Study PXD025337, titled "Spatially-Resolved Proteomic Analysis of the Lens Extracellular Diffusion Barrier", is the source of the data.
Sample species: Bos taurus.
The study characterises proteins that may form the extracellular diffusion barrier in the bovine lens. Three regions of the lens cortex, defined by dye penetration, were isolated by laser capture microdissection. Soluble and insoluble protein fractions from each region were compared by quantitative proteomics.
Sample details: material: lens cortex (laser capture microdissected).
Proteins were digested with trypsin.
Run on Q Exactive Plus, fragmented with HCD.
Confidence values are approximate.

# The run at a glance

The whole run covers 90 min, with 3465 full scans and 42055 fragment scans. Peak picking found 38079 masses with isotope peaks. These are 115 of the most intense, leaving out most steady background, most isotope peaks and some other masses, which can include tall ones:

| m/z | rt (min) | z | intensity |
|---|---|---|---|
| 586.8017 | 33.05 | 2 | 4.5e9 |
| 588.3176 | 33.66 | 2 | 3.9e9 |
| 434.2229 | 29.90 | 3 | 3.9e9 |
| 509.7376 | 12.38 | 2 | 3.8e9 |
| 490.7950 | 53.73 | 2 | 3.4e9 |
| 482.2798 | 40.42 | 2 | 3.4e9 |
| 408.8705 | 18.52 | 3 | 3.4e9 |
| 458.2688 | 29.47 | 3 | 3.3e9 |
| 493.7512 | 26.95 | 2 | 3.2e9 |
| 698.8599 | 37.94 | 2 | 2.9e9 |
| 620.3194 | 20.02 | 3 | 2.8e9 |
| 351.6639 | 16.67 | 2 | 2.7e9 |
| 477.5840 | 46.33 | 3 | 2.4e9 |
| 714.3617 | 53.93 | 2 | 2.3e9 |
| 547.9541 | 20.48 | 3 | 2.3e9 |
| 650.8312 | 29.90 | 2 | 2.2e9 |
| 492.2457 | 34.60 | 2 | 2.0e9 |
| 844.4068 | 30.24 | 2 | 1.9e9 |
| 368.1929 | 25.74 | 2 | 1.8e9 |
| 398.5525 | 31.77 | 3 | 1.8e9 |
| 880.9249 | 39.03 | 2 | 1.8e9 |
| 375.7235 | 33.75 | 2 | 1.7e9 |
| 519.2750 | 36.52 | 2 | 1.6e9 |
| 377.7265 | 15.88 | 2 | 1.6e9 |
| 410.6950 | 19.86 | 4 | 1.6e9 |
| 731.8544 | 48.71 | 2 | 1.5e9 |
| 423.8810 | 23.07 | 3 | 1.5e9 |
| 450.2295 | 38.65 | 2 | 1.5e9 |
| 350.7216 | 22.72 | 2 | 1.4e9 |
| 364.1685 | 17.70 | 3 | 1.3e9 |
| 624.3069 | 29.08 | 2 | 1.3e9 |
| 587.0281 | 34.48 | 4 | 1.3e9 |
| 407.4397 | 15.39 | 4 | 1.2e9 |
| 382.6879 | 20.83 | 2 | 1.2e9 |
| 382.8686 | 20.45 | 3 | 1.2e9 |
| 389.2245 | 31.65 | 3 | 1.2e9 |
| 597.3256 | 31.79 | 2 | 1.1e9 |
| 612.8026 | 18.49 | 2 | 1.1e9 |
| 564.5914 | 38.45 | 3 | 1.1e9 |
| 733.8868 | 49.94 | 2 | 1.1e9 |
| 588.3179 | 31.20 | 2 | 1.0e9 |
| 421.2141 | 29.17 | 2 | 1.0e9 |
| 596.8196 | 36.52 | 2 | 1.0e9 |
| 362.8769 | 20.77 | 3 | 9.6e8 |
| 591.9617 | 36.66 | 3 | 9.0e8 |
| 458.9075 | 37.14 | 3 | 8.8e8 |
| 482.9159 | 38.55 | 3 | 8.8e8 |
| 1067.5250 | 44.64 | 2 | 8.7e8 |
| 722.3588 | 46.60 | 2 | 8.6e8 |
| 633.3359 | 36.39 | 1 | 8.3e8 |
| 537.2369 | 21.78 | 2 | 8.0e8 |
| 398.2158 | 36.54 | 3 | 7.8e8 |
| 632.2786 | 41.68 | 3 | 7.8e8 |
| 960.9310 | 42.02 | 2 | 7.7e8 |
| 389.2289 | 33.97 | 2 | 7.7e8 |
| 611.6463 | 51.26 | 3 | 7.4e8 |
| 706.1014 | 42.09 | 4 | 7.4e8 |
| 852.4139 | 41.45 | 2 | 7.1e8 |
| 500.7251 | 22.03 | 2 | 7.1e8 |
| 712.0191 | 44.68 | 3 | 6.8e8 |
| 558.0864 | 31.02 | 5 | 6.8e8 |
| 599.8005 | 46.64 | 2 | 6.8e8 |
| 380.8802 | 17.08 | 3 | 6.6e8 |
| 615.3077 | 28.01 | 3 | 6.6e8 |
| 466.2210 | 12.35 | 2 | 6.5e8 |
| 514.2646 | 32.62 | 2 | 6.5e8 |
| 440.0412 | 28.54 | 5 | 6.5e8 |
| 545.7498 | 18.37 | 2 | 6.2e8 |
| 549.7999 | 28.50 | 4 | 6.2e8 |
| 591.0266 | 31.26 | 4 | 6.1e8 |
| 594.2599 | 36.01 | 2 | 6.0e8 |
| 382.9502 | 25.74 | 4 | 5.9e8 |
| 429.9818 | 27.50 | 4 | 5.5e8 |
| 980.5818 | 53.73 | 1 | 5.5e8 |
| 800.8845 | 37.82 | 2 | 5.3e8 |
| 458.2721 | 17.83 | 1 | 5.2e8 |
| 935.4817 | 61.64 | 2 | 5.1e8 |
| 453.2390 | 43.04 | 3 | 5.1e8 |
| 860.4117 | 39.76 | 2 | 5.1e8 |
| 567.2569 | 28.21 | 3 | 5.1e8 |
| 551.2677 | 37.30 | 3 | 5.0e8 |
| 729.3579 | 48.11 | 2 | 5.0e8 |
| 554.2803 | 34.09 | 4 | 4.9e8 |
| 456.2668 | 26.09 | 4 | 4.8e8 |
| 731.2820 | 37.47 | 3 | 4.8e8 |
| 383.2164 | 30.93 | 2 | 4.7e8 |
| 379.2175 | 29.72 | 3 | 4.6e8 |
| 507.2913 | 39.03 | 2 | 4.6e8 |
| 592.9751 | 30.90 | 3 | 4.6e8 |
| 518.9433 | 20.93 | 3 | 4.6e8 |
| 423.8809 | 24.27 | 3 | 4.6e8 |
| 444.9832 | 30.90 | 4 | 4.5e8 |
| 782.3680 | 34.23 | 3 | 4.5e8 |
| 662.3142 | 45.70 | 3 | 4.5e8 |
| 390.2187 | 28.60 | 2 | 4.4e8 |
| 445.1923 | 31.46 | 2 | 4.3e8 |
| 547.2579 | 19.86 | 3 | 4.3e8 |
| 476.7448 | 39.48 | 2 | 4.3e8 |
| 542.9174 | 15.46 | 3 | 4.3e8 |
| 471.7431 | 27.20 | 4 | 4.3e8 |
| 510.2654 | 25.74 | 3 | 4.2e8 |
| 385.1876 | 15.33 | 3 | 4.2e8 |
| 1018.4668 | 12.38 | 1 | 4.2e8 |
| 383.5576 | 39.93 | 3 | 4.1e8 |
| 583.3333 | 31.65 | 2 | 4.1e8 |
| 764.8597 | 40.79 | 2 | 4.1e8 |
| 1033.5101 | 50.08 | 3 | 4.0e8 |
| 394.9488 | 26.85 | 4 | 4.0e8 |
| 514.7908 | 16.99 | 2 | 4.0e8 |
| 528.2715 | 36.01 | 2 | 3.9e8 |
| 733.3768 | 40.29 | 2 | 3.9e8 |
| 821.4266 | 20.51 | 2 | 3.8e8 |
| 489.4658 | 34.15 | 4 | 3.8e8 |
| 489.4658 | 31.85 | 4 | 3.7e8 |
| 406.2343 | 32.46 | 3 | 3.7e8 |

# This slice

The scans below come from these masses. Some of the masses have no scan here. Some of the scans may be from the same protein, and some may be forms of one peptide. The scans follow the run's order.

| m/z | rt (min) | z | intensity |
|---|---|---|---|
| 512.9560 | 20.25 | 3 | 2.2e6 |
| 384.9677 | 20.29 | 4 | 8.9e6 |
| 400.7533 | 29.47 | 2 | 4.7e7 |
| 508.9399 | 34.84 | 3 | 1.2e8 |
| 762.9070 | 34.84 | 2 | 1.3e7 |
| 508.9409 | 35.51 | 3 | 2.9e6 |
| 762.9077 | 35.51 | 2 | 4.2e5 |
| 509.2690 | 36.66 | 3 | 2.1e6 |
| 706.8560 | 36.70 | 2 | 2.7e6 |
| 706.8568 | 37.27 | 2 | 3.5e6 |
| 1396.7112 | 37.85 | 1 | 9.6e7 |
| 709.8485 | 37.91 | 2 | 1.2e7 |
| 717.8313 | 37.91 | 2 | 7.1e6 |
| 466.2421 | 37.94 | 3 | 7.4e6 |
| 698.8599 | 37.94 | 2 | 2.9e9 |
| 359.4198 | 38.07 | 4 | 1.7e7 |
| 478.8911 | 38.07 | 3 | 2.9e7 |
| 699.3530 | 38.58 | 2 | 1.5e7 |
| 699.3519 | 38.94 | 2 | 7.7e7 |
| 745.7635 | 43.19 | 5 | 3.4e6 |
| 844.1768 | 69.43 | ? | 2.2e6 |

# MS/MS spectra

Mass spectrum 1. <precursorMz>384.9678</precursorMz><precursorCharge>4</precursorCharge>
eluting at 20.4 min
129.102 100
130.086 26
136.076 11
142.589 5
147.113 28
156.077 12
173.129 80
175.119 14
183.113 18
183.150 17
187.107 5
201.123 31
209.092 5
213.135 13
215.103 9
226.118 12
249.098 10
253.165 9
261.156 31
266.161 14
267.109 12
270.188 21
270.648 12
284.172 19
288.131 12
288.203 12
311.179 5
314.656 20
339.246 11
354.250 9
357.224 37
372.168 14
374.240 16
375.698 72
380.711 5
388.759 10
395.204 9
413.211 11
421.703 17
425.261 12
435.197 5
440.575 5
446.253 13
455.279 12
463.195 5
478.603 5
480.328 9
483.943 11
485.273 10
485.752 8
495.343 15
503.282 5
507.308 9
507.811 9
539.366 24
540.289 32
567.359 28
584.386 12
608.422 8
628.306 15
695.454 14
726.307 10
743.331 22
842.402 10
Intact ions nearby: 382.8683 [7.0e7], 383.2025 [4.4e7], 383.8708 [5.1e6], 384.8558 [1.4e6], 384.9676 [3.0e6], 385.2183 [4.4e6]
Marked peaks: 147.113 (y1); 284.172 (y2); 142.589 (y2²⁺); 413.211 (y3); 628.306 (y5); 314.656 (y5²⁺); 743.331 (y6); 372.168 (y6²⁺); 842.402 (y7); 421.703 (y7²⁺); 485.752 (y8²⁺); 446.253 (y11³⁺); 483.943 (y12³⁺); 201.123 (b2); 357.224 (b3); 567.359 (b5); 695.454 (b6); 455.279 (b8²⁺); 129.102 (y1-H2O); 130.086 (y1-NH3); 266.161 (y2-H2O); 395.204 (y3-H2O); 726.307 (y6-NH3); 183.113 (b2-H2O); 388.759 (b7-H2O²⁺); 173.129 (a2); 539.366 (a5); 380.711 (p-NH3⁴⁺); 187.107 (int VD-CO); 215.103 (int VD); 249.098 (int EH-H2O); 267.109 (int EH); 480.328 (int LRPI); 495.343 (int RPIK)
Rank 1: SLRPIKVDSQEHK (0.99)
Source protein: Beta-crystallin B2 (CRYBB2, P02522)

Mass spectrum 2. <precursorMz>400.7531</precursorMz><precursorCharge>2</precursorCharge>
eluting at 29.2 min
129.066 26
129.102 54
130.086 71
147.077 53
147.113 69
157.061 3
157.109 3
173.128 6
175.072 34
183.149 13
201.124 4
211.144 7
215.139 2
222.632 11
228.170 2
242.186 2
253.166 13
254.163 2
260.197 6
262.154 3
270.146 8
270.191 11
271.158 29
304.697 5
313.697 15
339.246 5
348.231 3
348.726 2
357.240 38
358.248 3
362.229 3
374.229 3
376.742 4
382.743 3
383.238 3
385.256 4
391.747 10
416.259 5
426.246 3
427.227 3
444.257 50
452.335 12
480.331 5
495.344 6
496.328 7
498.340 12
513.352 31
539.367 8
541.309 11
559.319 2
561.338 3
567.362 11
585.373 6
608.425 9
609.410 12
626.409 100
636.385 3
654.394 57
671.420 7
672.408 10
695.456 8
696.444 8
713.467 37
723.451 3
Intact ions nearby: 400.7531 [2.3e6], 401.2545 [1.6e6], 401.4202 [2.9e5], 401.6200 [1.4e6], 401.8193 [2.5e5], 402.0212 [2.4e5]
Marked peaks: 147.113 (y1); 260.197 (y2); 513.352 (y4); 713.467 (y6); 357.240 (y6²⁺); 175.072 (b2); 444.257 (b4); 222.632 (b4²⁺); 541.309 (b5); 271.158 (b5²⁺); 654.394 (b6); 129.102 (y1-H2O); 130.086 (y1-NH3); 242.186 (y2-H2O); 495.344 (y4-H2O); 496.328 (y4-NH3); 609.410 (y5-NH3); 695.456 (y6-H2O); 696.444 (y6-NH3); 348.231 (y6-H2O²⁺); 348.726 (y6-NH3²⁺); 157.061 (b2-H2O); 270.146 (b3-H2O); 426.246 (b4-H2O); 427.227 (b4-NH3); 262.154 (b5-H2O²⁺); 636.385 (b6-H2O); 147.077 (a2); 416.259 (a4); 391.747 (p-H2O²⁺); 173.128 (int SL-CO); 183.149 (int PI-CO); 201.124 (int SL); 211.144 (int PI); 254.163 (int RP); 270.191 (int LR); 480.331 (int LRPI)
Rank 1: SSLRPIK (0.99)
Source protein: Beta-crystallin B2 (CRYBB2, P02522)

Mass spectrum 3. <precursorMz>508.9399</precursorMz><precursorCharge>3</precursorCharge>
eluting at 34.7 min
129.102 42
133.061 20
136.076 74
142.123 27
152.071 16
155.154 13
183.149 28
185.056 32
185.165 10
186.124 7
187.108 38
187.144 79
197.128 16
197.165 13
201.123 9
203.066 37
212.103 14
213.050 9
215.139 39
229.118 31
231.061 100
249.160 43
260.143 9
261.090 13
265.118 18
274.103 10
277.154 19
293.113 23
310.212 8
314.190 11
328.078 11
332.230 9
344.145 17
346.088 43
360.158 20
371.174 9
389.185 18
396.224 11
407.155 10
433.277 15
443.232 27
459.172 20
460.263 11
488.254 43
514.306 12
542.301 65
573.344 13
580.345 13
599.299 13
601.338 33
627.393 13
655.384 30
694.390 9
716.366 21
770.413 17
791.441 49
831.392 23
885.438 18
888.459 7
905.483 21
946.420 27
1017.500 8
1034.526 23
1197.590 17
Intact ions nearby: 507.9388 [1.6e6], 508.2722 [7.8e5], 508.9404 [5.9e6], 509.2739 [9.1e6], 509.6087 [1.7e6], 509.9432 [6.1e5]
Marked peaks: 332.230 (y3); 433.277 (y4); 580.345 (y5); 694.390 (y6); 791.441 (y7); 396.224 (y7²⁺); 905.483 (y8); 1034.526 (y9); 1197.590 (y10); 599.299 (y10²⁺); 215.139 (b2); 129.102 (y1-H2O); 888.459 (y8-NH3); 1017.500 (y9-NH3); 197.128 (b2-H2O); 310.212 (b3-H2O); 716.366 (b6-H2O); 187.144 (a2); 407.155 (int YEN); 136.076 (imm Y)
Rank 1: ITLYENPNFTGKK (0.99)
Source protein: Beta-crystallin B2 (CRYBB2, P02522)

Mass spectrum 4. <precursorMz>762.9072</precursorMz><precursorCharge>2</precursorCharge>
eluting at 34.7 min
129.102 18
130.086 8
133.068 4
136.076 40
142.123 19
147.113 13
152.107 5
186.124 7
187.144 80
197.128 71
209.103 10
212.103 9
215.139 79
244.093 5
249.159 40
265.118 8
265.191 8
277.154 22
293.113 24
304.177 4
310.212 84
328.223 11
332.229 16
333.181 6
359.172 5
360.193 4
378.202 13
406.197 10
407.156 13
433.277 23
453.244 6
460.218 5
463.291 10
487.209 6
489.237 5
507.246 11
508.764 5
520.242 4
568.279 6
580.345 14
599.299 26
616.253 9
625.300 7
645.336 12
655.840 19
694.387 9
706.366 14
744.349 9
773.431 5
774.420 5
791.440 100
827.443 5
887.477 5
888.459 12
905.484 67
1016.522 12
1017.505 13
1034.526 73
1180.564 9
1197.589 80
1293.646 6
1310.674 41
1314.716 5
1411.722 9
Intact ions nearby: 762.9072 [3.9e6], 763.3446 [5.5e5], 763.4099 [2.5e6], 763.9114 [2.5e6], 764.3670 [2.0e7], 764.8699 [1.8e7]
The same neutral mass as scan 3, at another charge and at about the same time. Recurring here: scan 3's y4, y5, y6, y7, y8, y9, y10 and y10²⁺.
Marked peaks: 147.113 (y1); 332.229 (y3); 433.277 (y4); 580.345 (y5); 694.387 (y6); 791.440 (y7); 905.484 (y8); 453.244 (y8²⁺); 1034.526 (y9); 1197.589 (y10); 599.299 (y10²⁺); 1310.674 (y11); 655.840 (y11²⁺); 1411.722 (y12); 706.366 (y12²⁺); 215.139 (b2); 328.223 (b3); 129.102 (y1-H2O); 130.086 (y1-NH3); 773.431 (y7-H2O); 774.420 (y7-NH3); 887.477 (y8-H2O); 888.459 (y8-NH3); 1016.522 (y9-H2O); 1017.505 (y9-NH3); 508.764 (y9-H2O²⁺); 1180.564 (y10-NH3); 1293.646 (y11-NH3); 197.128 (b2-H2O); 310.212 (b3-H2O); 187.144 (a2); 186.124 (int GK); 212.103 (int NP); 244.093 (int EN); 249.159 (int LY-CO); 265.118 (int YE-CO); 277.154 (int LY); 293.113 (int YE); 359.172 (int PNF); 360.193 (int TLY-H2O); 378.202 (int TLY); 406.197 (int LYE); 407.156 (int YEN); 460.218 (int PNFT); 507.246 (int TLYE); 520.242 (int LYEN); 645.336 (int PNFTGK); 136.076 (imm Y)
Rank 1: ITLYENPNFTGKK (0.99)
Source protein: Beta-crystallin B2 (CRYBB2, P02522)

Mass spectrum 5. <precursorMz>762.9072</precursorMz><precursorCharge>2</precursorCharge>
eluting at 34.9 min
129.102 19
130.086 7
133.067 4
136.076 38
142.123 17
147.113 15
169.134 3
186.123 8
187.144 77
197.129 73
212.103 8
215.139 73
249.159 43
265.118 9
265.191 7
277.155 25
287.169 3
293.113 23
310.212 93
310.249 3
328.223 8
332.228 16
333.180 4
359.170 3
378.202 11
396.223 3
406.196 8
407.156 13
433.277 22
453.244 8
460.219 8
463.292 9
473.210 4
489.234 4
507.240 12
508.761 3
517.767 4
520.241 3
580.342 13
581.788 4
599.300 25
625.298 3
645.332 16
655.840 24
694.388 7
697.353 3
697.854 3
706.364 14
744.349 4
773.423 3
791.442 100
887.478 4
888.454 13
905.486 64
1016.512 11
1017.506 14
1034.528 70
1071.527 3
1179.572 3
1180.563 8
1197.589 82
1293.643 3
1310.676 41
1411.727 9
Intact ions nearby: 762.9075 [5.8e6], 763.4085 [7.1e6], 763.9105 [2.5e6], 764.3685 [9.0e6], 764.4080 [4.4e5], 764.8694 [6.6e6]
The same precursor as scan 4 and at about the same time. Shared peaks include that scan's y8²⁺, y9, y10, y10²⁺, y11, y11²⁺, y12 and y12²⁺.
Marked peaks: 147.113 (y1); 332.228 (y3); 433.277 (y4); 580.342 (y5); 694.388 (y6); 791.442 (y7); 396.223 (y7²⁺); 905.486 (y8); 453.244 (y8²⁺); 1034.528 (y9); 517.767 (y9²⁺); 1197.589 (y10); 599.300 (y10²⁺); 1310.676 (y11); 655.840 (y11²⁺); 1411.727 (y12); 706.364 (y12²⁺); 215.139 (b2); 328.223 (b3); 129.102 (y1-H2O); 130.086 (y1-NH3); 773.423 (y7-H2O); 887.478 (y8-H2O); 888.454 (y8-NH3); 1016.512 (y9-H2O); 1017.506 (y9-NH3); 508.761 (y9-H2O²⁺); 1179.572 (y10-H2O); 1180.563 (y10-NH3); 1293.643 (y11-NH3); 697.353 (y12-H2O²⁺); 697.854 (y12-NH3²⁺); 197.129 (b2-H2O); 310.212 (b3-H2O); 187.144 (a2); 186.123 (int GK); 212.103 (int NP); 249.159 (int LY-CO); 265.118 (int YE-CO); 277.155 (int LY); 287.169 (int TGK); 293.113 (int YE); 359.170 (int PNF); 378.202 (int TLY); 406.196 (int LYE); 407.156 (int YEN); 460.219 (int PNFT); 520.241 (int LYEN); 645.332 (int PNFTGK); 136.076 (imm Y)
Rank 1: ITLYENPNFTGKK (0.99)
Source protein: Beta-crystallin B2 (CRYBB2, P02522)

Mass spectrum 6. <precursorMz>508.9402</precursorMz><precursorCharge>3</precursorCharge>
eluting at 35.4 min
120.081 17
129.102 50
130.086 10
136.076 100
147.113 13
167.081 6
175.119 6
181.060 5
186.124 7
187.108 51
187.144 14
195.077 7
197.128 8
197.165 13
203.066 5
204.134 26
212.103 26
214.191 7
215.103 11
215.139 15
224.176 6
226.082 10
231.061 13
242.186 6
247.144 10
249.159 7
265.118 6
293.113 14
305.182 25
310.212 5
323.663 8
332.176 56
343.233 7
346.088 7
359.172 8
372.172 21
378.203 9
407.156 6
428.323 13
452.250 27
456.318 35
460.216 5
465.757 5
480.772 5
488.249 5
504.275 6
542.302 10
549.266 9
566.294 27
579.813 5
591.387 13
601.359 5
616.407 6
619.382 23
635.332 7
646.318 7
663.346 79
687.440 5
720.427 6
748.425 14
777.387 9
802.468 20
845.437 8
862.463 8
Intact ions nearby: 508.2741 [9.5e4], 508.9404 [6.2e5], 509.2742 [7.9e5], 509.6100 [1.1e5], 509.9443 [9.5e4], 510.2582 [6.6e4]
Marked peaks: 147.113 (y1); 204.134 (y2); 305.182 (y3); 452.250 (y4); 566.294 (y5); 663.346 (y6); 332.176 (y6²⁺); 777.387 (y7); 242.186 (b2); 343.233 (b3); 456.318 (b4); 619.382 (b5); 748.425 (b6); 862.463 (b7); 129.102 (y1-H2O); 130.086 (y1-NH3); 186.124 (y2-H2O); 187.108 (y2-NH3); 549.266 (y5-NH3); 646.318 (y6-NH3); 323.663 (y6-NH3²⁺); 224.176 (b2-H2O); 845.437 (b7-NH3); 214.191 (a2); 428.323 (a4); 591.387 (a5); 720.427 (a6); 187.144 (int IT-CO); 197.128 (int IT-H2O); 212.103 (int NP); 215.139 (int IT); 265.118 (int YE-CO); 293.113 (int YE); 359.172 (int PNF); 378.203 (int TLY); 407.156 (int YEN); 460.216 (int PNFT); 120.081 (imm F); 136.076 (imm Y)
Rank 1: KITLYENPNFTGK (0.99)
Source protein: Beta-crystallin B2 (CRYBB2, P02522)

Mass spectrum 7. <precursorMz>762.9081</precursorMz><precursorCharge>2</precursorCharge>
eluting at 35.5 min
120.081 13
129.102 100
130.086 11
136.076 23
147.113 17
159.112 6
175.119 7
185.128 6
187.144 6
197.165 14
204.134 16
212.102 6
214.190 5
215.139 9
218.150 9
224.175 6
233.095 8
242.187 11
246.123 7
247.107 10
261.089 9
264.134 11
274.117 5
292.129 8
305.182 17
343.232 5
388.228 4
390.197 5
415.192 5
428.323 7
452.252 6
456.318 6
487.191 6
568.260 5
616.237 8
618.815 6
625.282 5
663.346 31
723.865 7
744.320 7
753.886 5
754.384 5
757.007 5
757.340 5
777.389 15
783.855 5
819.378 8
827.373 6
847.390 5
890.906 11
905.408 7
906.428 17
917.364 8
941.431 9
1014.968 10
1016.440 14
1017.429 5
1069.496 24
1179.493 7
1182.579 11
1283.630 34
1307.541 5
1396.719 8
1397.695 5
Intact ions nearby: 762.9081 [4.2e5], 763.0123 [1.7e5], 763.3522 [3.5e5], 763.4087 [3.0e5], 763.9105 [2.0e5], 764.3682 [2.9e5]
Same neutral mass as scan 6, in a different charge state and at about the same time. The peaks in common include that scan's b3, b4, y1, y2, y3, y4, y6 and y7.
Marked peaks: 147.113 (y1); 204.134 (y2); 305.182 (y3); 452.252 (y4); 663.346 (y6); 777.389 (y7); 906.428 (y8); 1069.496 (y9); 1182.579 (y10); 1283.630 (y11); 1396.719 (y12); 242.187 (b2); 343.232 (b3); 456.318 (b4); 129.102 (y1-H2O); 130.086 (y1-NH3); 224.175 (b2-H2O); 214.190 (a2); 428.323 (a4); 187.144 (int IT-CO); 212.102 (int NP); 215.139 (int IT); 120.081 (imm F); 136.076 (imm Y)
Rank 1: KITLYENPNFTGK (0.99)
Source protein: Beta-crystallin B2 (CRYBB2, P02522)

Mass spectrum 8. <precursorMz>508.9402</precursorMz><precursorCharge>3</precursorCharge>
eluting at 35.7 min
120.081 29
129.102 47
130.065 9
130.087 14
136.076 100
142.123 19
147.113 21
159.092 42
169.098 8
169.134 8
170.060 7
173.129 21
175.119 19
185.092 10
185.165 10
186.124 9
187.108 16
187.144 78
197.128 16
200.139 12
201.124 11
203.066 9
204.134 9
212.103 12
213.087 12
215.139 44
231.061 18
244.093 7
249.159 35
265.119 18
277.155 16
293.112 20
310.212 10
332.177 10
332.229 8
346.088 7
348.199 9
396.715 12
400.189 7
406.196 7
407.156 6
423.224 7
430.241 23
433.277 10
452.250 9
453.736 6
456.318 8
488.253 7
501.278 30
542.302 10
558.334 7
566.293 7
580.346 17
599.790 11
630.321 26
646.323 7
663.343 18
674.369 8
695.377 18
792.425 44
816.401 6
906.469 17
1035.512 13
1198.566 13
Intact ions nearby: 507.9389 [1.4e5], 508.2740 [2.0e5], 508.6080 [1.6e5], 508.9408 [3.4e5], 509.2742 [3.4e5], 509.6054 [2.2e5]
The same precursor as scan 3. Recurring here: that scan's b2, y3, y4 and y5.
Marked peaks: 147.113 (y1); 332.229 (y3); 433.277 (y4); 580.346 (y5); 215.139 (b2); 129.102 (y1-H2O); 130.087 (y1-NH3); 197.128 (b2-H2O); 310.212 (b3-H2O); 187.144 (a2); 406.196 (int LYE); 407.156 (int YEN); 120.081 (imm F); 136.076 (imm Y)
Rank 1: ITLYENPNFTGKK (0.50) / KITLYENPNFTGK (0.35)
Source protein: Beta-crystallin B2 (CRYBB2, P02522), if the peptide is right

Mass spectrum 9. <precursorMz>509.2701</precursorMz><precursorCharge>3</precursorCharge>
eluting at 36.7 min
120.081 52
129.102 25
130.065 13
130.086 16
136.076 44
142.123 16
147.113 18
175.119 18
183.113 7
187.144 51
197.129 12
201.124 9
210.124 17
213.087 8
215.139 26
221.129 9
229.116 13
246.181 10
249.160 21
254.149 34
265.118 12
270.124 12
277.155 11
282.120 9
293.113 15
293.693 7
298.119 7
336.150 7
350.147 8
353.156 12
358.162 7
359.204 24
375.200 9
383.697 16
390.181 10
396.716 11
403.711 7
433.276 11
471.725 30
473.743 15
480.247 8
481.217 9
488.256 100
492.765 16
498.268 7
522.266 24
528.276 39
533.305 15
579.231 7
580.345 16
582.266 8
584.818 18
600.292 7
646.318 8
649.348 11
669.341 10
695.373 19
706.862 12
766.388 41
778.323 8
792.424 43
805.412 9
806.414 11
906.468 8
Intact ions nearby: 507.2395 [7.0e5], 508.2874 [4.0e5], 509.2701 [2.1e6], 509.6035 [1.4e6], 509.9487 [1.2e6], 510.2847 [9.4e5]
Relative to scan 4, the neutral mass is about 0.99 Da heavier. The peaks in common include scan 4's b2, y1, y4 and y5. Shifted by that mass, divided by the ion's charge: that scan's y6 to 695.373, y7 to 792.424, y8 to 906.468, y12²⁺ to 706.862.
Marked peaks: 147.113 (y1); 433.276 (y4); 580.345 (y5); 695.373 (y6); 792.424 (y7); 396.716 (y7²⁺); 906.468 (y8); 706.862 (y12²⁺); 215.139 (b2); 129.102 (y1-H2O); 130.086 (y1-NH3); 197.129 (b2-H2O); 187.144 (a2); 646.318 (int PN(deam)FTGK); 120.081 (imm F); 136.076 (imm Y)
Rank 1: ITLYENPN(deam)FTGKK (0.99)
Source protein: Beta-crystallin B2 (CRYBB2, P02522)

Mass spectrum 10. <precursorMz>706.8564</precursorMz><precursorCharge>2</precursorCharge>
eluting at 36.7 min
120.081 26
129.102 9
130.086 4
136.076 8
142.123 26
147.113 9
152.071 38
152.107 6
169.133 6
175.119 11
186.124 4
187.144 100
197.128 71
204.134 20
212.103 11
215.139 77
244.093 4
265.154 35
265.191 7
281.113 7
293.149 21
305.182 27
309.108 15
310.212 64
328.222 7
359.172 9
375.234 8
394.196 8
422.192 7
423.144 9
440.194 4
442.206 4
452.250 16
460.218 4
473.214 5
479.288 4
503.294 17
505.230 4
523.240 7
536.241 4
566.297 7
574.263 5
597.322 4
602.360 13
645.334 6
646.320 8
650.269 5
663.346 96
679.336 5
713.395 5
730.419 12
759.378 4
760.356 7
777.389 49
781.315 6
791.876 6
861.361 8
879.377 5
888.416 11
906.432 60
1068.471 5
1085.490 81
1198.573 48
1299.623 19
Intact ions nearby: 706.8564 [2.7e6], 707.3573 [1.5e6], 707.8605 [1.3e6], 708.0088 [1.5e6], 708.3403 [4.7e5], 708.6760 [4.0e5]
Marked peaks: none
Rank 1: no reliable match

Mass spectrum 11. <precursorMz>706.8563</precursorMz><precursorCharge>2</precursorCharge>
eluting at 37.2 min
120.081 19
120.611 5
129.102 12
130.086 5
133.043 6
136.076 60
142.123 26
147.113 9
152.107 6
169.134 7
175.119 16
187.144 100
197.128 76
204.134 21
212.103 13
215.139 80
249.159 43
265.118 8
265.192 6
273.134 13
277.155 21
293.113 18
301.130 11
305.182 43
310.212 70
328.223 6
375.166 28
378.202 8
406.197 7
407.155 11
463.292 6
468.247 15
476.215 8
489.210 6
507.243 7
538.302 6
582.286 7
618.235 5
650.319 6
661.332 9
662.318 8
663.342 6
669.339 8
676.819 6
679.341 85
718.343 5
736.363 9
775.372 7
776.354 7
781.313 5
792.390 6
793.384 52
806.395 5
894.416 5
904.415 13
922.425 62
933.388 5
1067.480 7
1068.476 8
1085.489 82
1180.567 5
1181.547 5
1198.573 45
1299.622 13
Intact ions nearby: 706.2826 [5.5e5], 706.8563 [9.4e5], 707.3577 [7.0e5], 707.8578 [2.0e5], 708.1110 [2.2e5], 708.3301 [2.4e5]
Marked peaks: none
Rank 1: unidentified

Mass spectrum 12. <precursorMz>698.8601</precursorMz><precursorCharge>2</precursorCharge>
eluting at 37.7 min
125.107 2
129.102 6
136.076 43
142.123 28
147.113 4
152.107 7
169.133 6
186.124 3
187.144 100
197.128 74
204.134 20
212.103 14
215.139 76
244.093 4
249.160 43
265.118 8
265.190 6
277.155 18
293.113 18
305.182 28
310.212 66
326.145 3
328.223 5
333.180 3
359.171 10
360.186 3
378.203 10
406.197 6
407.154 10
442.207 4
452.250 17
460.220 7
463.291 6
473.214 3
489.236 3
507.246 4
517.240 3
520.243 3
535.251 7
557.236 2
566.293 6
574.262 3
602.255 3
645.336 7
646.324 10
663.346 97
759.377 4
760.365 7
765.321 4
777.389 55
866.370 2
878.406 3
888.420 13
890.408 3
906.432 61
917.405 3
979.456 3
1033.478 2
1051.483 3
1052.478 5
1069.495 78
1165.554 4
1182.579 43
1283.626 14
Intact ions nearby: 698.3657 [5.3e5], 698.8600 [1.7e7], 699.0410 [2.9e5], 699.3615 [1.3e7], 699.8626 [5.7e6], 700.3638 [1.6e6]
Against scan 3, the neutral mass is about 128.09 Da lighter. Shared peaks include scan 3's b2. Shifted by that mass: scan 3's y3 to 204.134 (y2 here), y4 to 305.182 (y3 here), y5 to 452.250 (y4 here), y6 to 566.293 (y5 here), y7 to 663.346 (y6 here).
Marked peaks: 147.113 (y1); 204.134 (y2); 305.182 (y3); 452.250 (y4); 566.293 (y5); 663.346 (y6); 777.389 (y7); 906.432 (y8); 1069.495 (y9); 535.251 (y9²⁺); 1182.579 (y10); 1283.626 (y11); 215.139 (b2); 328.223 (b3); 129.102 (y1-H2O); 186.124 (y2-H2O); 645.336 (y6-H2O); 646.324 (y6-NH3); 759.377 (y7-H2O); 760.365 (y7-NH3); 888.420 (y8-H2O); 1051.483 (y9-H2O); 1165.554 (y10-NH3); 197.128 (b2-H2O); 310.212 (b3-H2O); 187.144 (a2); 212.103 (int NP); 244.093 (int EN); 249.160 (int LY-CO); 265.118 (int YE-CO); 277.155 (int LY); 293.113 (int YE); 326.145 (int NPN); 359.171 (int PNF); 378.203 (int TLY); 406.197 (int LYE); 407.154 (int YEN); 460.220 (int PNFT); 473.214 (int NPNF); 507.246 (int TLYE); 517.240 (int PNFTG); 520.243 (int LYEN); 136.076 (imm Y)
Rank 1: ITLYENPNFTGK (0.99)
Source protein: Beta-crystallin B2 (CRYBB2, P02522)

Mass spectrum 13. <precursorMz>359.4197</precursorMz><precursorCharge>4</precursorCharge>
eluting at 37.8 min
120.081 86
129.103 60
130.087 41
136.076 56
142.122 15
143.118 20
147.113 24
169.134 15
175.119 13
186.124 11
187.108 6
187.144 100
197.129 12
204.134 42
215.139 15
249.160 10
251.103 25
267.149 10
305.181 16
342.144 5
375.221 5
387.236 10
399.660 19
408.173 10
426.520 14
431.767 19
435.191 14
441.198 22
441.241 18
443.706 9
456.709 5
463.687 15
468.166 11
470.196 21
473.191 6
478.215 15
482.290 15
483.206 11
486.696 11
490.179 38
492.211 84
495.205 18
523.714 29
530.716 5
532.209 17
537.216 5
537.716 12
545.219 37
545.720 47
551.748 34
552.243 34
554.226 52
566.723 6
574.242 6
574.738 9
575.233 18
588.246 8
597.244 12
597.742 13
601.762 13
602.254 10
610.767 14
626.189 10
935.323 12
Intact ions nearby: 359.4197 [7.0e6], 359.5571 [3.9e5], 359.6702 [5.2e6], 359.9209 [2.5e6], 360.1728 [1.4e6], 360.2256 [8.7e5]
Marked peaks: 147.113 (y1); 204.134 (y2); 305.181 (y3); 554.226 (y9²⁺); 610.767 (y10²⁺); 215.139 (b2); 129.103 (y1-H2O); 130.087 (y1-NH3); 186.124 (y2-H2O); 187.108 (y2-NH3); 463.687 (y8-H2O²⁺); 545.219 (y9-H2O²⁺); 601.762 (y10-H2O²⁺); 602.254 (y10-NH3²⁺); 197.129 (b2-H2O); 187.144 (a2); 120.081 (imm F); 136.076 (imm Y); 545.720 (y9-H2O²⁺ isotope)
Rank 1: ITLYENPNFTGK with a calcium ion in place of two protons (+37.947 Da) (unlocalised) (0.40)
Source protein: Beta-crystallin B2 (CRYBB2, P02522), if the peptide is right

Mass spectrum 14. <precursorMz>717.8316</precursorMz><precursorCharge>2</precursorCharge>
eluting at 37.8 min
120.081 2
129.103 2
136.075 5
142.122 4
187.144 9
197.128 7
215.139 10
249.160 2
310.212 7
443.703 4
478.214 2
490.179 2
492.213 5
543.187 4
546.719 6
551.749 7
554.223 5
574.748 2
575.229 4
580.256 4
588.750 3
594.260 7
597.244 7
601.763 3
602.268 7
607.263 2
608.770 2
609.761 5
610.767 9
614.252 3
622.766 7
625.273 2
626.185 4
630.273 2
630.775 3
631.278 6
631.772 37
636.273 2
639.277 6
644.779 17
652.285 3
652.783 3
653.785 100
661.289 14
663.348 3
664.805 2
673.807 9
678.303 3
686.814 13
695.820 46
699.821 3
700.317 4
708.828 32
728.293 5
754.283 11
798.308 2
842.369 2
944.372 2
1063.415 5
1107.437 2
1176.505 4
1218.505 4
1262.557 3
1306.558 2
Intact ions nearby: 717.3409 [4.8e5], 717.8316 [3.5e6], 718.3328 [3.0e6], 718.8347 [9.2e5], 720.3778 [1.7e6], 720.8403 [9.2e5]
Marked peaks: 663.348 (y6); 944.372 (y8); 1107.437 (y9); 554.223 (y9²⁺); 610.767 (y10²⁺); 661.289 (y11²⁺); 215.139 (b2); 129.103 (y1-H2O); 601.763 (y10-H2O²⁺); 652.285 (y11-H2O²⁺); 652.783 (y11-NH3²⁺); 197.128 (b2-H2O); 310.212 (b3-H2O); 187.144 (a2); 708.828 (p-H2O²⁺); 120.081 (imm F); 136.075 (imm Y)
Rank 1: ITLYENPNFTGK with a calcium ion in place of two protons (+37.947 Da); the site is not settled (0.40)
Source protein: Beta-crystallin B2 (CRYBB2, P02522), if the peptide is right

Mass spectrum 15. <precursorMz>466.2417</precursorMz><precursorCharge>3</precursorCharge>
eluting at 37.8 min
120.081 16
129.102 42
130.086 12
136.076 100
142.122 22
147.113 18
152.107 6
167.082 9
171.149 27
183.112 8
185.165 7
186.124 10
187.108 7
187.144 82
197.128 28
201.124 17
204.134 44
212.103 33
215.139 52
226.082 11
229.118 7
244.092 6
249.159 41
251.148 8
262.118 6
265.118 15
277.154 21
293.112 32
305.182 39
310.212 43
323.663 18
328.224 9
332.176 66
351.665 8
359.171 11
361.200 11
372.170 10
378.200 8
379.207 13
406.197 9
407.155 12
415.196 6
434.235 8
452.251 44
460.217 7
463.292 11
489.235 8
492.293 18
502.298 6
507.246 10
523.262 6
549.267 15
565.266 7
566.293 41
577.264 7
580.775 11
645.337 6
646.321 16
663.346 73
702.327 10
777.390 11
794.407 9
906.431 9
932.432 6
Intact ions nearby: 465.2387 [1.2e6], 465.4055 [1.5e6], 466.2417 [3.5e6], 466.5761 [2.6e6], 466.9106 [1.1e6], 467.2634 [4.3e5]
The same neutral mass as scan 12, in a different charge state and at about the same time. Shared peaks include that scan's y1, y2, y3, y4, y5, y6, y7 and y8.
Marked peaks: 147.113 (y1); 204.134 (y2); 305.182 (y3); 452.251 (y4); 566.293 (y5); 663.346 (y6); 332.176 (y6²⁺); 777.390 (y7); 906.431 (y8); 215.139 (b2); 328.224 (b3); 129.102 (y1-H2O); 130.086 (y1-NH3); 186.124 (y2-H2O); 187.108 (y2-NH3); 434.235 (y4-H2O); 549.267 (y5-NH3); 645.337 (y6-H2O); 646.321 (y6-NH3); 323.663 (y6-NH3²⁺); 197.128 (b2-H2O); 310.212 (b3-H2O); 187.144 (a2); 212.103 (int NP); 226.082 (int EN-H2O); 244.092 (int EN); 249.159 (int LY-CO); 262.118 (int NF); 265.118 (int YE-CO); 277.154 (int LY); 293.112 (int YE); 359.171 (int PNF); 378.200 (int TLY); 406.197 (int LYE); 407.155 (int YEN); 460.217 (int PNFT); 507.246 (int TLYE); 120.081 (imm F); 136.076 (imm Y)
Rank 1: ITLYENPNFTGK (0.99)
Source protein: Beta-crystallin B2 (CRYBB2, P02522)

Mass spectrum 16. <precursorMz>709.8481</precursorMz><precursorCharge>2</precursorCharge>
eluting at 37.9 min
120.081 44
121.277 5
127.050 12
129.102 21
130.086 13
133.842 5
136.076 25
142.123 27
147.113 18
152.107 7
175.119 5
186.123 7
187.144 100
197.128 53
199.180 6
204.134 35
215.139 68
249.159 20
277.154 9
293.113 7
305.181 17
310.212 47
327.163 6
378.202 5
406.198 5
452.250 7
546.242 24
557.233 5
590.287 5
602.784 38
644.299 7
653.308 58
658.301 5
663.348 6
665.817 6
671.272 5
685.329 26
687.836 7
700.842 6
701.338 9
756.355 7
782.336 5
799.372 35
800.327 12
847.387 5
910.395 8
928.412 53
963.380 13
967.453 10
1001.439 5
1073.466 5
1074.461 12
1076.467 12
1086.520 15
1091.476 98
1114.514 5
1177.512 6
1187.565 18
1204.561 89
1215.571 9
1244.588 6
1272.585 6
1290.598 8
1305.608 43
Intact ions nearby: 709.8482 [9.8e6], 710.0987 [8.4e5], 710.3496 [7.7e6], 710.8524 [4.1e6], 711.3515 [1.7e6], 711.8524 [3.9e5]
Compared with scan 12, this peptide measures about 21.98 Da heavier. The peaks in common include scan 12's b2, y1, y2, y3, y4 and y6. Shifted by that mass, divided by the ion's charge: that scan's y8 to 928.412, y9 to 1091.476, y9²⁺ to 546.242, y10 to 1204.561, y11 to 1305.608.
Marked peaks: 147.113 (y1); 204.134 (y2); 305.181 (y3); 452.250 (y4); 663.348 (y6); 928.412 (y8); 1091.476 (y9); 546.242 (y9²⁺); 1204.561 (y10); 602.784 (y10²⁺); 1305.608 (y11); 653.308 (y11²⁺); 215.139 (b2); 756.355 (b6); 967.453 (b8); 1114.514 (b9); 1215.571 (b10); 1272.585 (b11); 129.102 (y1-H2O); 130.086 (y1-NH3); 186.123 (y2-H2O); 910.395 (y8-H2O); 1073.466 (y9-H2O); 644.299 (y11-H2O²⁺); 197.128 (b2-H2O); 310.212 (b3-H2O); 187.144 (a2); 1086.520 (a9); 1187.565 (a10); 1244.588 (a11); 700.842 (p-H2O²⁺); 701.338 (p-NH3²⁺); 249.159 (int LY-CO); 277.154 (int LY); 378.202 (int TLY); 120.081 (imm F); 136.076 (imm Y)
Rank 1: ITLYENPNFTGK and a sodium ion in place of a proton (+21.982 Da), position not fixed by the fragments (0.90)
Source protein: Beta-crystallin B2 (CRYBB2, P02522)

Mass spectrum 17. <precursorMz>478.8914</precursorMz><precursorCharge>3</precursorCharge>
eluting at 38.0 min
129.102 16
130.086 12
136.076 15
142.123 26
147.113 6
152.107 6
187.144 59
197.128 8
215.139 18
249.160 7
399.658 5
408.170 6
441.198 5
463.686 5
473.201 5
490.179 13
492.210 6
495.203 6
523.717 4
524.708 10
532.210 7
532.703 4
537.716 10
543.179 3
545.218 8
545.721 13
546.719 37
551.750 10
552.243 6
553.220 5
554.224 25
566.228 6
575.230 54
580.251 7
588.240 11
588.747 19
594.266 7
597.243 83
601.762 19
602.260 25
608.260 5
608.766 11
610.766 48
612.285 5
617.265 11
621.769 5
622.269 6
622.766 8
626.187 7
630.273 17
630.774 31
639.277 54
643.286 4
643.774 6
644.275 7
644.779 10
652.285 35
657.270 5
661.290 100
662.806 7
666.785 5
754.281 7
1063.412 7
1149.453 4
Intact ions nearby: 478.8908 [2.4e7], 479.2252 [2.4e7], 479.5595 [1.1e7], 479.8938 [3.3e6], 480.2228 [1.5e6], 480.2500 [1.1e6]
Marked peaks: 147.113 (y1); 554.224 (y9²⁺); 610.766 (y10²⁺); 661.290 (y11²⁺); 441.198 (y11³⁺); 215.139 (b2); 129.102 (y1-H2O); 130.086 (y1-NH3); 463.686 (y8-H2O²⁺); 545.218 (y9-H2O²⁺); 601.762 (y10-H2O²⁺); 652.285 (y11-H2O²⁺); 197.128 (b2-H2O); 187.144 (a2); 136.076 (imm Y); 602.260 (y10-H2O²⁺ isotope)
Rank 1: ITLYENPNFTGK and a calcium ion in place of two protons (+37.947 Da), position not fixed by the fragments (0.40)
Source protein: Beta-crystallin B2 (CRYBB2, P02522), if the peptide is right

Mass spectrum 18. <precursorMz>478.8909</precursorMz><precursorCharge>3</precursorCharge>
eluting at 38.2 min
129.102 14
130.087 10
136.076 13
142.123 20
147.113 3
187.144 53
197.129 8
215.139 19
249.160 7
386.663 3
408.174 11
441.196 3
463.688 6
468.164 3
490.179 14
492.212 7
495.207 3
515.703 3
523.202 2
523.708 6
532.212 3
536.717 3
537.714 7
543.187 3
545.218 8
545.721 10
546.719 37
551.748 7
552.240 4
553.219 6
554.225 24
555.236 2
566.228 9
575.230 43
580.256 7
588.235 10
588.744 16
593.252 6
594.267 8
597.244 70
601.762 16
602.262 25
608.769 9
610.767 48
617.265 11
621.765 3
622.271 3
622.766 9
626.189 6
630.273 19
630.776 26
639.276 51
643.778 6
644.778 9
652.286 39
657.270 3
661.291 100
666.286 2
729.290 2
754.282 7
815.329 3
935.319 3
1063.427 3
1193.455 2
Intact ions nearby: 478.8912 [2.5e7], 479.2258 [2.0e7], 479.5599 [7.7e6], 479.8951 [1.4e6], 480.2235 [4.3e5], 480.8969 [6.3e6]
Marked peaks: none
Rank 1: none found

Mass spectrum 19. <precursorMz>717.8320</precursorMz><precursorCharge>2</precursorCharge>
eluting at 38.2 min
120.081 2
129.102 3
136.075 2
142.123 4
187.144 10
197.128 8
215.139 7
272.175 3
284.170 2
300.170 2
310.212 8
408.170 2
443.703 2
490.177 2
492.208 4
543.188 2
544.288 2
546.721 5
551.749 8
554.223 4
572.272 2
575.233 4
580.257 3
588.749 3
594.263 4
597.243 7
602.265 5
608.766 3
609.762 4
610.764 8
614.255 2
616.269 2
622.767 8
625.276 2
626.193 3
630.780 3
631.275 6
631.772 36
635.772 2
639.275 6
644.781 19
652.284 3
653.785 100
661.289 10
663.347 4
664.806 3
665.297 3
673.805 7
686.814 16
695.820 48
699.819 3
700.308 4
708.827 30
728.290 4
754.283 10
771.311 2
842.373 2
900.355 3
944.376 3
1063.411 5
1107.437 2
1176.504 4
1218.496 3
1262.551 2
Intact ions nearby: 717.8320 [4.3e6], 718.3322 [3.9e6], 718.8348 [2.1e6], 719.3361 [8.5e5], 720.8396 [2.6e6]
Marked peaks: 663.347 (y6); 944.376 (y8); 1107.437 (y9); 554.223 (y9²⁺); 610.764 (y10²⁺); 661.289 (y11²⁺); 215.139 (b2); 129.102 (y1-H2O); 652.284 (y11-H2O²⁺); 197.128 (b2-H2O); 310.212 (b3-H2O); 187.144 (a2); 708.827 (p-H2O²⁺); 120.081 (imm F); 136.075 (imm Y)
Rank 1: ITLYENPNFTGK plus a calcium ion in place of two protons (+37.947 Da), site not determined (0.40)
Source protein: Beta-crystallin B2 (CRYBB2, P02522), if the peptide is right

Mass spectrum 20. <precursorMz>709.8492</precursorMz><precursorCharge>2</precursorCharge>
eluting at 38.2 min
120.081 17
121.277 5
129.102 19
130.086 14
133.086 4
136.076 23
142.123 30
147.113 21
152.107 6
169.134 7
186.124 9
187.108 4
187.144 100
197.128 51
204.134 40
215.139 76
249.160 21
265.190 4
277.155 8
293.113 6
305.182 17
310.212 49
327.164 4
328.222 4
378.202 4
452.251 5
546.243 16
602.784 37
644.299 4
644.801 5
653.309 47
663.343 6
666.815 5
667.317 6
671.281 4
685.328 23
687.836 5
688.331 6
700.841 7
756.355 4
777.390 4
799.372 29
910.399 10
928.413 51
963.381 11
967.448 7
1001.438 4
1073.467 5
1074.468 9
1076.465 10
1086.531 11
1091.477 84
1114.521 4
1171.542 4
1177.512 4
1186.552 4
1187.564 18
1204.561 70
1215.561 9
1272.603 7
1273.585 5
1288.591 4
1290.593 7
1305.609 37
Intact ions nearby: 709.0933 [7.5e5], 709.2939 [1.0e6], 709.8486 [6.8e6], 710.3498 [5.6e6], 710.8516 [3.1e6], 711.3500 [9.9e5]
Same precursor as scan 16 and at about the same time. Shared peaks include that scan's y6, y8, y9, y9²⁺, y10, y10²⁺, y11 and y11²⁺.
Marked peaks: 147.113 (y1); 204.134 (y2); 305.182 (y3); 452.251 (y4); 663.343 (y6); 777.390 (y7); 928.413 (y8); 1091.477 (y9); 546.243 (y9²⁺); 1204.561 (y10); 602.784 (y10²⁺); 1305.609 (y11); 653.309 (y11²⁺); 215.139 (b2); 328.222 (b3); 756.355 (b6); 967.448 (b8); 1114.521 (b9); 1215.561 (b10); 129.102 (y1-H2O); 130.086 (y1-NH3); 186.124 (y2-H2O); 187.108 (y2-NH3); 910.399 (y8-H2O); 1073.467 (y9-H2O); 1186.552 (y10-H2O); 1288.591 (y11-NH3); 644.299 (y11-H2O²⁺); 644.801 (y11-NH3²⁺); 197.128 (b2-H2O); 310.212 (b3-H2O); 187.144 (a2); 1086.531 (a9); 1187.564 (a10); 700.841 (p-H2O²⁺); 249.160 (int LY-CO); 277.155 (int LY); 378.202 (int TLY); 120.081 (imm F); 136.076 (imm Y)
Rank 1: ITLYENPNFTGK plus a sodium ion in place of a proton (+21.982 Da), site not determined (0.90)
Source protein: Beta-crystallin B2 (CRYBB2, P02522)

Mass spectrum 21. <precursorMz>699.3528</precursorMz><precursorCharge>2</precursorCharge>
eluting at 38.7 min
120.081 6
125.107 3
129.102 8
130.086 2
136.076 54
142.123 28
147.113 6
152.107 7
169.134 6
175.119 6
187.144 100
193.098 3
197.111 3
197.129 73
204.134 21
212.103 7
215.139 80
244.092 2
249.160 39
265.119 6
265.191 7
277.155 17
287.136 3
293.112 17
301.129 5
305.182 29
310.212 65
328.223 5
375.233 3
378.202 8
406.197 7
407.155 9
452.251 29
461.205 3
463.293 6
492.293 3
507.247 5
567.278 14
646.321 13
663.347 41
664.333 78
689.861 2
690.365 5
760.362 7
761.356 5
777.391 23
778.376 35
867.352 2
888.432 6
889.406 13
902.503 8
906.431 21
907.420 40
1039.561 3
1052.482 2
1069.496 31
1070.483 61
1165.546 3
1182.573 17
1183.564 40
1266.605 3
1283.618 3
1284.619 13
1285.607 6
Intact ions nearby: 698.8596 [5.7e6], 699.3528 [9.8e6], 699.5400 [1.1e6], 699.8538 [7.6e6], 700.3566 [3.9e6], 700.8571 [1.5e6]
Against scan 12, the neutral mass is about 0.99 Da heavier. Recurring here: scan 12's b2, b3, y1, y2, y3 and y4. Shifted by that mass: that scan's y5 to 567.278, y6 to 664.333, y7 to 778.376, y8 to 907.420, y9 to 1070.483.
Marked peaks: 147.113 (y1); 204.134 (y2); 305.182 (y3); 452.251 (y4); 567.278 (y5); 664.333 (y6); 778.376 (y7); 907.420 (y8); 1070.483 (y9); 1183.564 (y10); 1284.619 (y11); 215.139 (b2); 328.223 (b3); 129.102 (y1-H2O); 130.086 (y1-NH3); 646.321 (y6-H2O); 760.362 (y7-H2O); 761.356 (y7-NH3); 889.406 (y8-H2O); 1052.482 (y9-H2O); 1165.546 (y10-H2O); 1266.605 (y11-H2O); 197.129 (b2-H2O); 310.212 (b3-H2O); 187.144 (a2); 212.103 (int NP); 244.092 (int EN); 249.160 (int LY-CO); 265.119 (int YE-CO); 277.155 (int LY); 293.112 (int YE); 378.202 (int TLY); 406.197 (int LYE); 407.155 (int YEN); 461.205 (int PN(deam)FT); 507.247 (int TLYE); 120.081 (imm F); 136.076 (imm Y)
Rank 1: ITLYENPN(deam)FTGK (0.85) / ITLYEN(deam)PNFTGK (0.10)
Source protein: Beta-crystallin B2 (CRYBB2, P02522)

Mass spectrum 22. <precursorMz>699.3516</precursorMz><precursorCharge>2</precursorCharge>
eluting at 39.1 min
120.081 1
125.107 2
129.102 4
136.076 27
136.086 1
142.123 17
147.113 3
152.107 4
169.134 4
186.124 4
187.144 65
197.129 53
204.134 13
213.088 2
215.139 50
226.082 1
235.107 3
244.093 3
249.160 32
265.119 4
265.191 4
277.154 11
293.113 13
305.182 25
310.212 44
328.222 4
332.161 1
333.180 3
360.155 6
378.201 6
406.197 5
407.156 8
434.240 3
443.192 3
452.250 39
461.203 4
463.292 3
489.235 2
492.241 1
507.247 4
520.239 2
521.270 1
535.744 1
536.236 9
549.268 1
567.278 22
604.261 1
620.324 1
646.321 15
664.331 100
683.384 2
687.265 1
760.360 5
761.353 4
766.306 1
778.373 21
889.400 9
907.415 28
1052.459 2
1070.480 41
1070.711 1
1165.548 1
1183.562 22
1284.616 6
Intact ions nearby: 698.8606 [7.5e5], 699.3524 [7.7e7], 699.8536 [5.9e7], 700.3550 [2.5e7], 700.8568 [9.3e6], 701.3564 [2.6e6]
Same precursor as scan 21 and at about the same time. The peaks in common include scan 21's y4, y5, y6, y7, y8, y9, y10 and y11.
Marked peaks: 147.113 (y1); 204.134 (y2); 305.182 (y3); 452.250 (y4); 567.278 (y5); 664.331 (y6); 778.373 (y7); 907.415 (y8); 1070.480 (y9); 535.744 (y9²⁺); 1183.562 (y10); 1284.616 (y11); 215.139 (b2); 328.222 (b3); 620.324 (b5); 129.102 (y1-H2O); 186.124 (y2-H2O); 434.240 (y4-H2O); 549.268 (y5-H2O); 646.321 (y6-H2O); 760.360 (y7-H2O); 761.353 (y7-NH3); 889.400 (y8-H2O); 1052.459 (y9-H2O); 1165.548 (y10-H2O); 197.129 (b2-H2O); 310.212 (b3-H2O); 187.144 (a2); 213.088 (int PN(deam)); 226.082 (int EN-H2O); 244.093 (int EN); 249.160 (int LY-CO); 265.119 (int YE-CO); 277.154 (int LY); 293.113 (int YE); 360.155 (int PN(deam)F); 378.201 (int TLY); 406.197 (int LYE); 407.156 (int YEN); 461.203 (int PN(deam)FT); 507.247 (int TLYE); 520.239 (int LYEN); 120.081 (imm F); 136.076 (imm Y)
Rank 1: ITLYENPN(deam)FTGK (0.99)
Source protein: Beta-crystallin B2 (CRYBB2, P02522)

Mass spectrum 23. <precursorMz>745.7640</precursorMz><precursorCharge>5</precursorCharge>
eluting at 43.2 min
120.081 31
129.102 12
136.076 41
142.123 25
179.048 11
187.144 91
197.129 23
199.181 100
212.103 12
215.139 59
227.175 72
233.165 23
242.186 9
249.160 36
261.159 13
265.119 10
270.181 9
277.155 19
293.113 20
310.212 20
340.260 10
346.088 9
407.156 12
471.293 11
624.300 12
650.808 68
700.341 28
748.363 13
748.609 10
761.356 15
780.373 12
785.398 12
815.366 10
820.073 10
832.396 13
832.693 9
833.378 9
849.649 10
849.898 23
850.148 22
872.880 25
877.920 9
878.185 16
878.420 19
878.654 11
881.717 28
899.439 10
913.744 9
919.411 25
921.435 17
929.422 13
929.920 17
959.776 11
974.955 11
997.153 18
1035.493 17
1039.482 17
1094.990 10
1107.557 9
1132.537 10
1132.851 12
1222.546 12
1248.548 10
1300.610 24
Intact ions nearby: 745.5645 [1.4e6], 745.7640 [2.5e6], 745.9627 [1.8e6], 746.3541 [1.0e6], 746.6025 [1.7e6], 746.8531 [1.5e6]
Marked peaks: 624.300 (y5); 761.356 (y6); 832.396 (y7); 1300.610 (y11); 650.808 (y11²⁺); 700.341 (y12²⁺); 815.366 (y14²⁺); 872.880 (y15²⁺); 929.422 (y16²⁺); 997.153 (y26³⁺); 1132.537 (y29³⁺); 215.139 (b2); 129.102 (y1-H2O); 197.129 (b2-H2O); 310.212 (b3-H2O); 187.144 (a2); 346.088 (int DDD); 407.156 (int YEN); 120.081 (imm F); 136.076 (imm Y); 929.920 (y16²⁺ isotope)
Rank 1: ITLYENPNFTGKKMEVIDDDVPSFHAHGYQEK at M+2 (0.85)
Source protein: Beta-crystallin B2 (CRYBB2, P02522)

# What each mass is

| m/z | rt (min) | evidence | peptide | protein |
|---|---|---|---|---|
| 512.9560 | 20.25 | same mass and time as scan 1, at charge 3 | SLRPIKVDSQEHK | CRYBB2 |
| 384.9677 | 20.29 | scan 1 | SLRPIKVDSQEHK | CRYBB2 |
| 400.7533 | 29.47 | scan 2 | SSLRPIK | CRYBB2 |
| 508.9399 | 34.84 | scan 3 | ITLYENPNFTGKK | CRYBB2 |
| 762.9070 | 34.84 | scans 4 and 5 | ITLYENPNFTGKK | CRYBB2 |
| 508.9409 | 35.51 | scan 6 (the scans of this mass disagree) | KITLYENPNFTGK | CRYBB2 |
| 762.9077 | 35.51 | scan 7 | KITLYENPNFTGK | CRYBB2 |
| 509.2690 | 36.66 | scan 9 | ITLYENPN(deam)FTGKK | CRYBB2 |
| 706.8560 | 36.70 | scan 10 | unknown | - |
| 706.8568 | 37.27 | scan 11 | unknown | - |
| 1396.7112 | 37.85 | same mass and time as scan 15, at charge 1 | ITLYENPNFTGK | CRYBB2 |
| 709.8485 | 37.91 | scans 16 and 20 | ITLYENPNFTGK + a sodium ion in place of a proton (+21.982 Da) (site open) | CRYBB2 |
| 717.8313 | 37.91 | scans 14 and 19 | ITLYENPNFTGK plus a calcium ion in place of two protons (+37.947 Da), site not determined (only a guess) | CRYBB2, if the peptide is right |
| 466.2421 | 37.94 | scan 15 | ITLYENPNFTGK | CRYBB2 |
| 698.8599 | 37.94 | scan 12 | ITLYENPNFTGK | CRYBB2 |
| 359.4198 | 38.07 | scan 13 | ITLYENPNFTGK plus a calcium ion in place of two protons (+37.947 Da), site not determined (only a guess) | CRYBB2, if the peptide is right |
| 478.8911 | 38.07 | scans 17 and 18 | ITLYENPNFTGK with a calcium ion in place of two protons (+37.947 Da) (unlocalised) (only a guess) | CRYBB2, if the peptide is right |
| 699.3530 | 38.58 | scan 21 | ITLYENPN(deam)FTGK (site uncertain) | CRYBB2 |
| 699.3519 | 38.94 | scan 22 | ITLYENPN(deam)FTGK | CRYBB2 |
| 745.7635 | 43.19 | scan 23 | ITLYENPNFTGKKMEVIDDDVPSFHAHGYQEK at M+2 | CRYBB2 |
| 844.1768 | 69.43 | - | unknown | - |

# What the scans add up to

- Scans 1, 2, 3, 4, 5, 6, 7, 9, 12, 15, 16, 20, 21, 22 and 23: 6 peptides of Beta-crystallin B2 (CRYBB2, P02522). These scans cover residues 95-140 of its 205 residues. Scans 8, 13, 14, 17 and 19 may belong here too.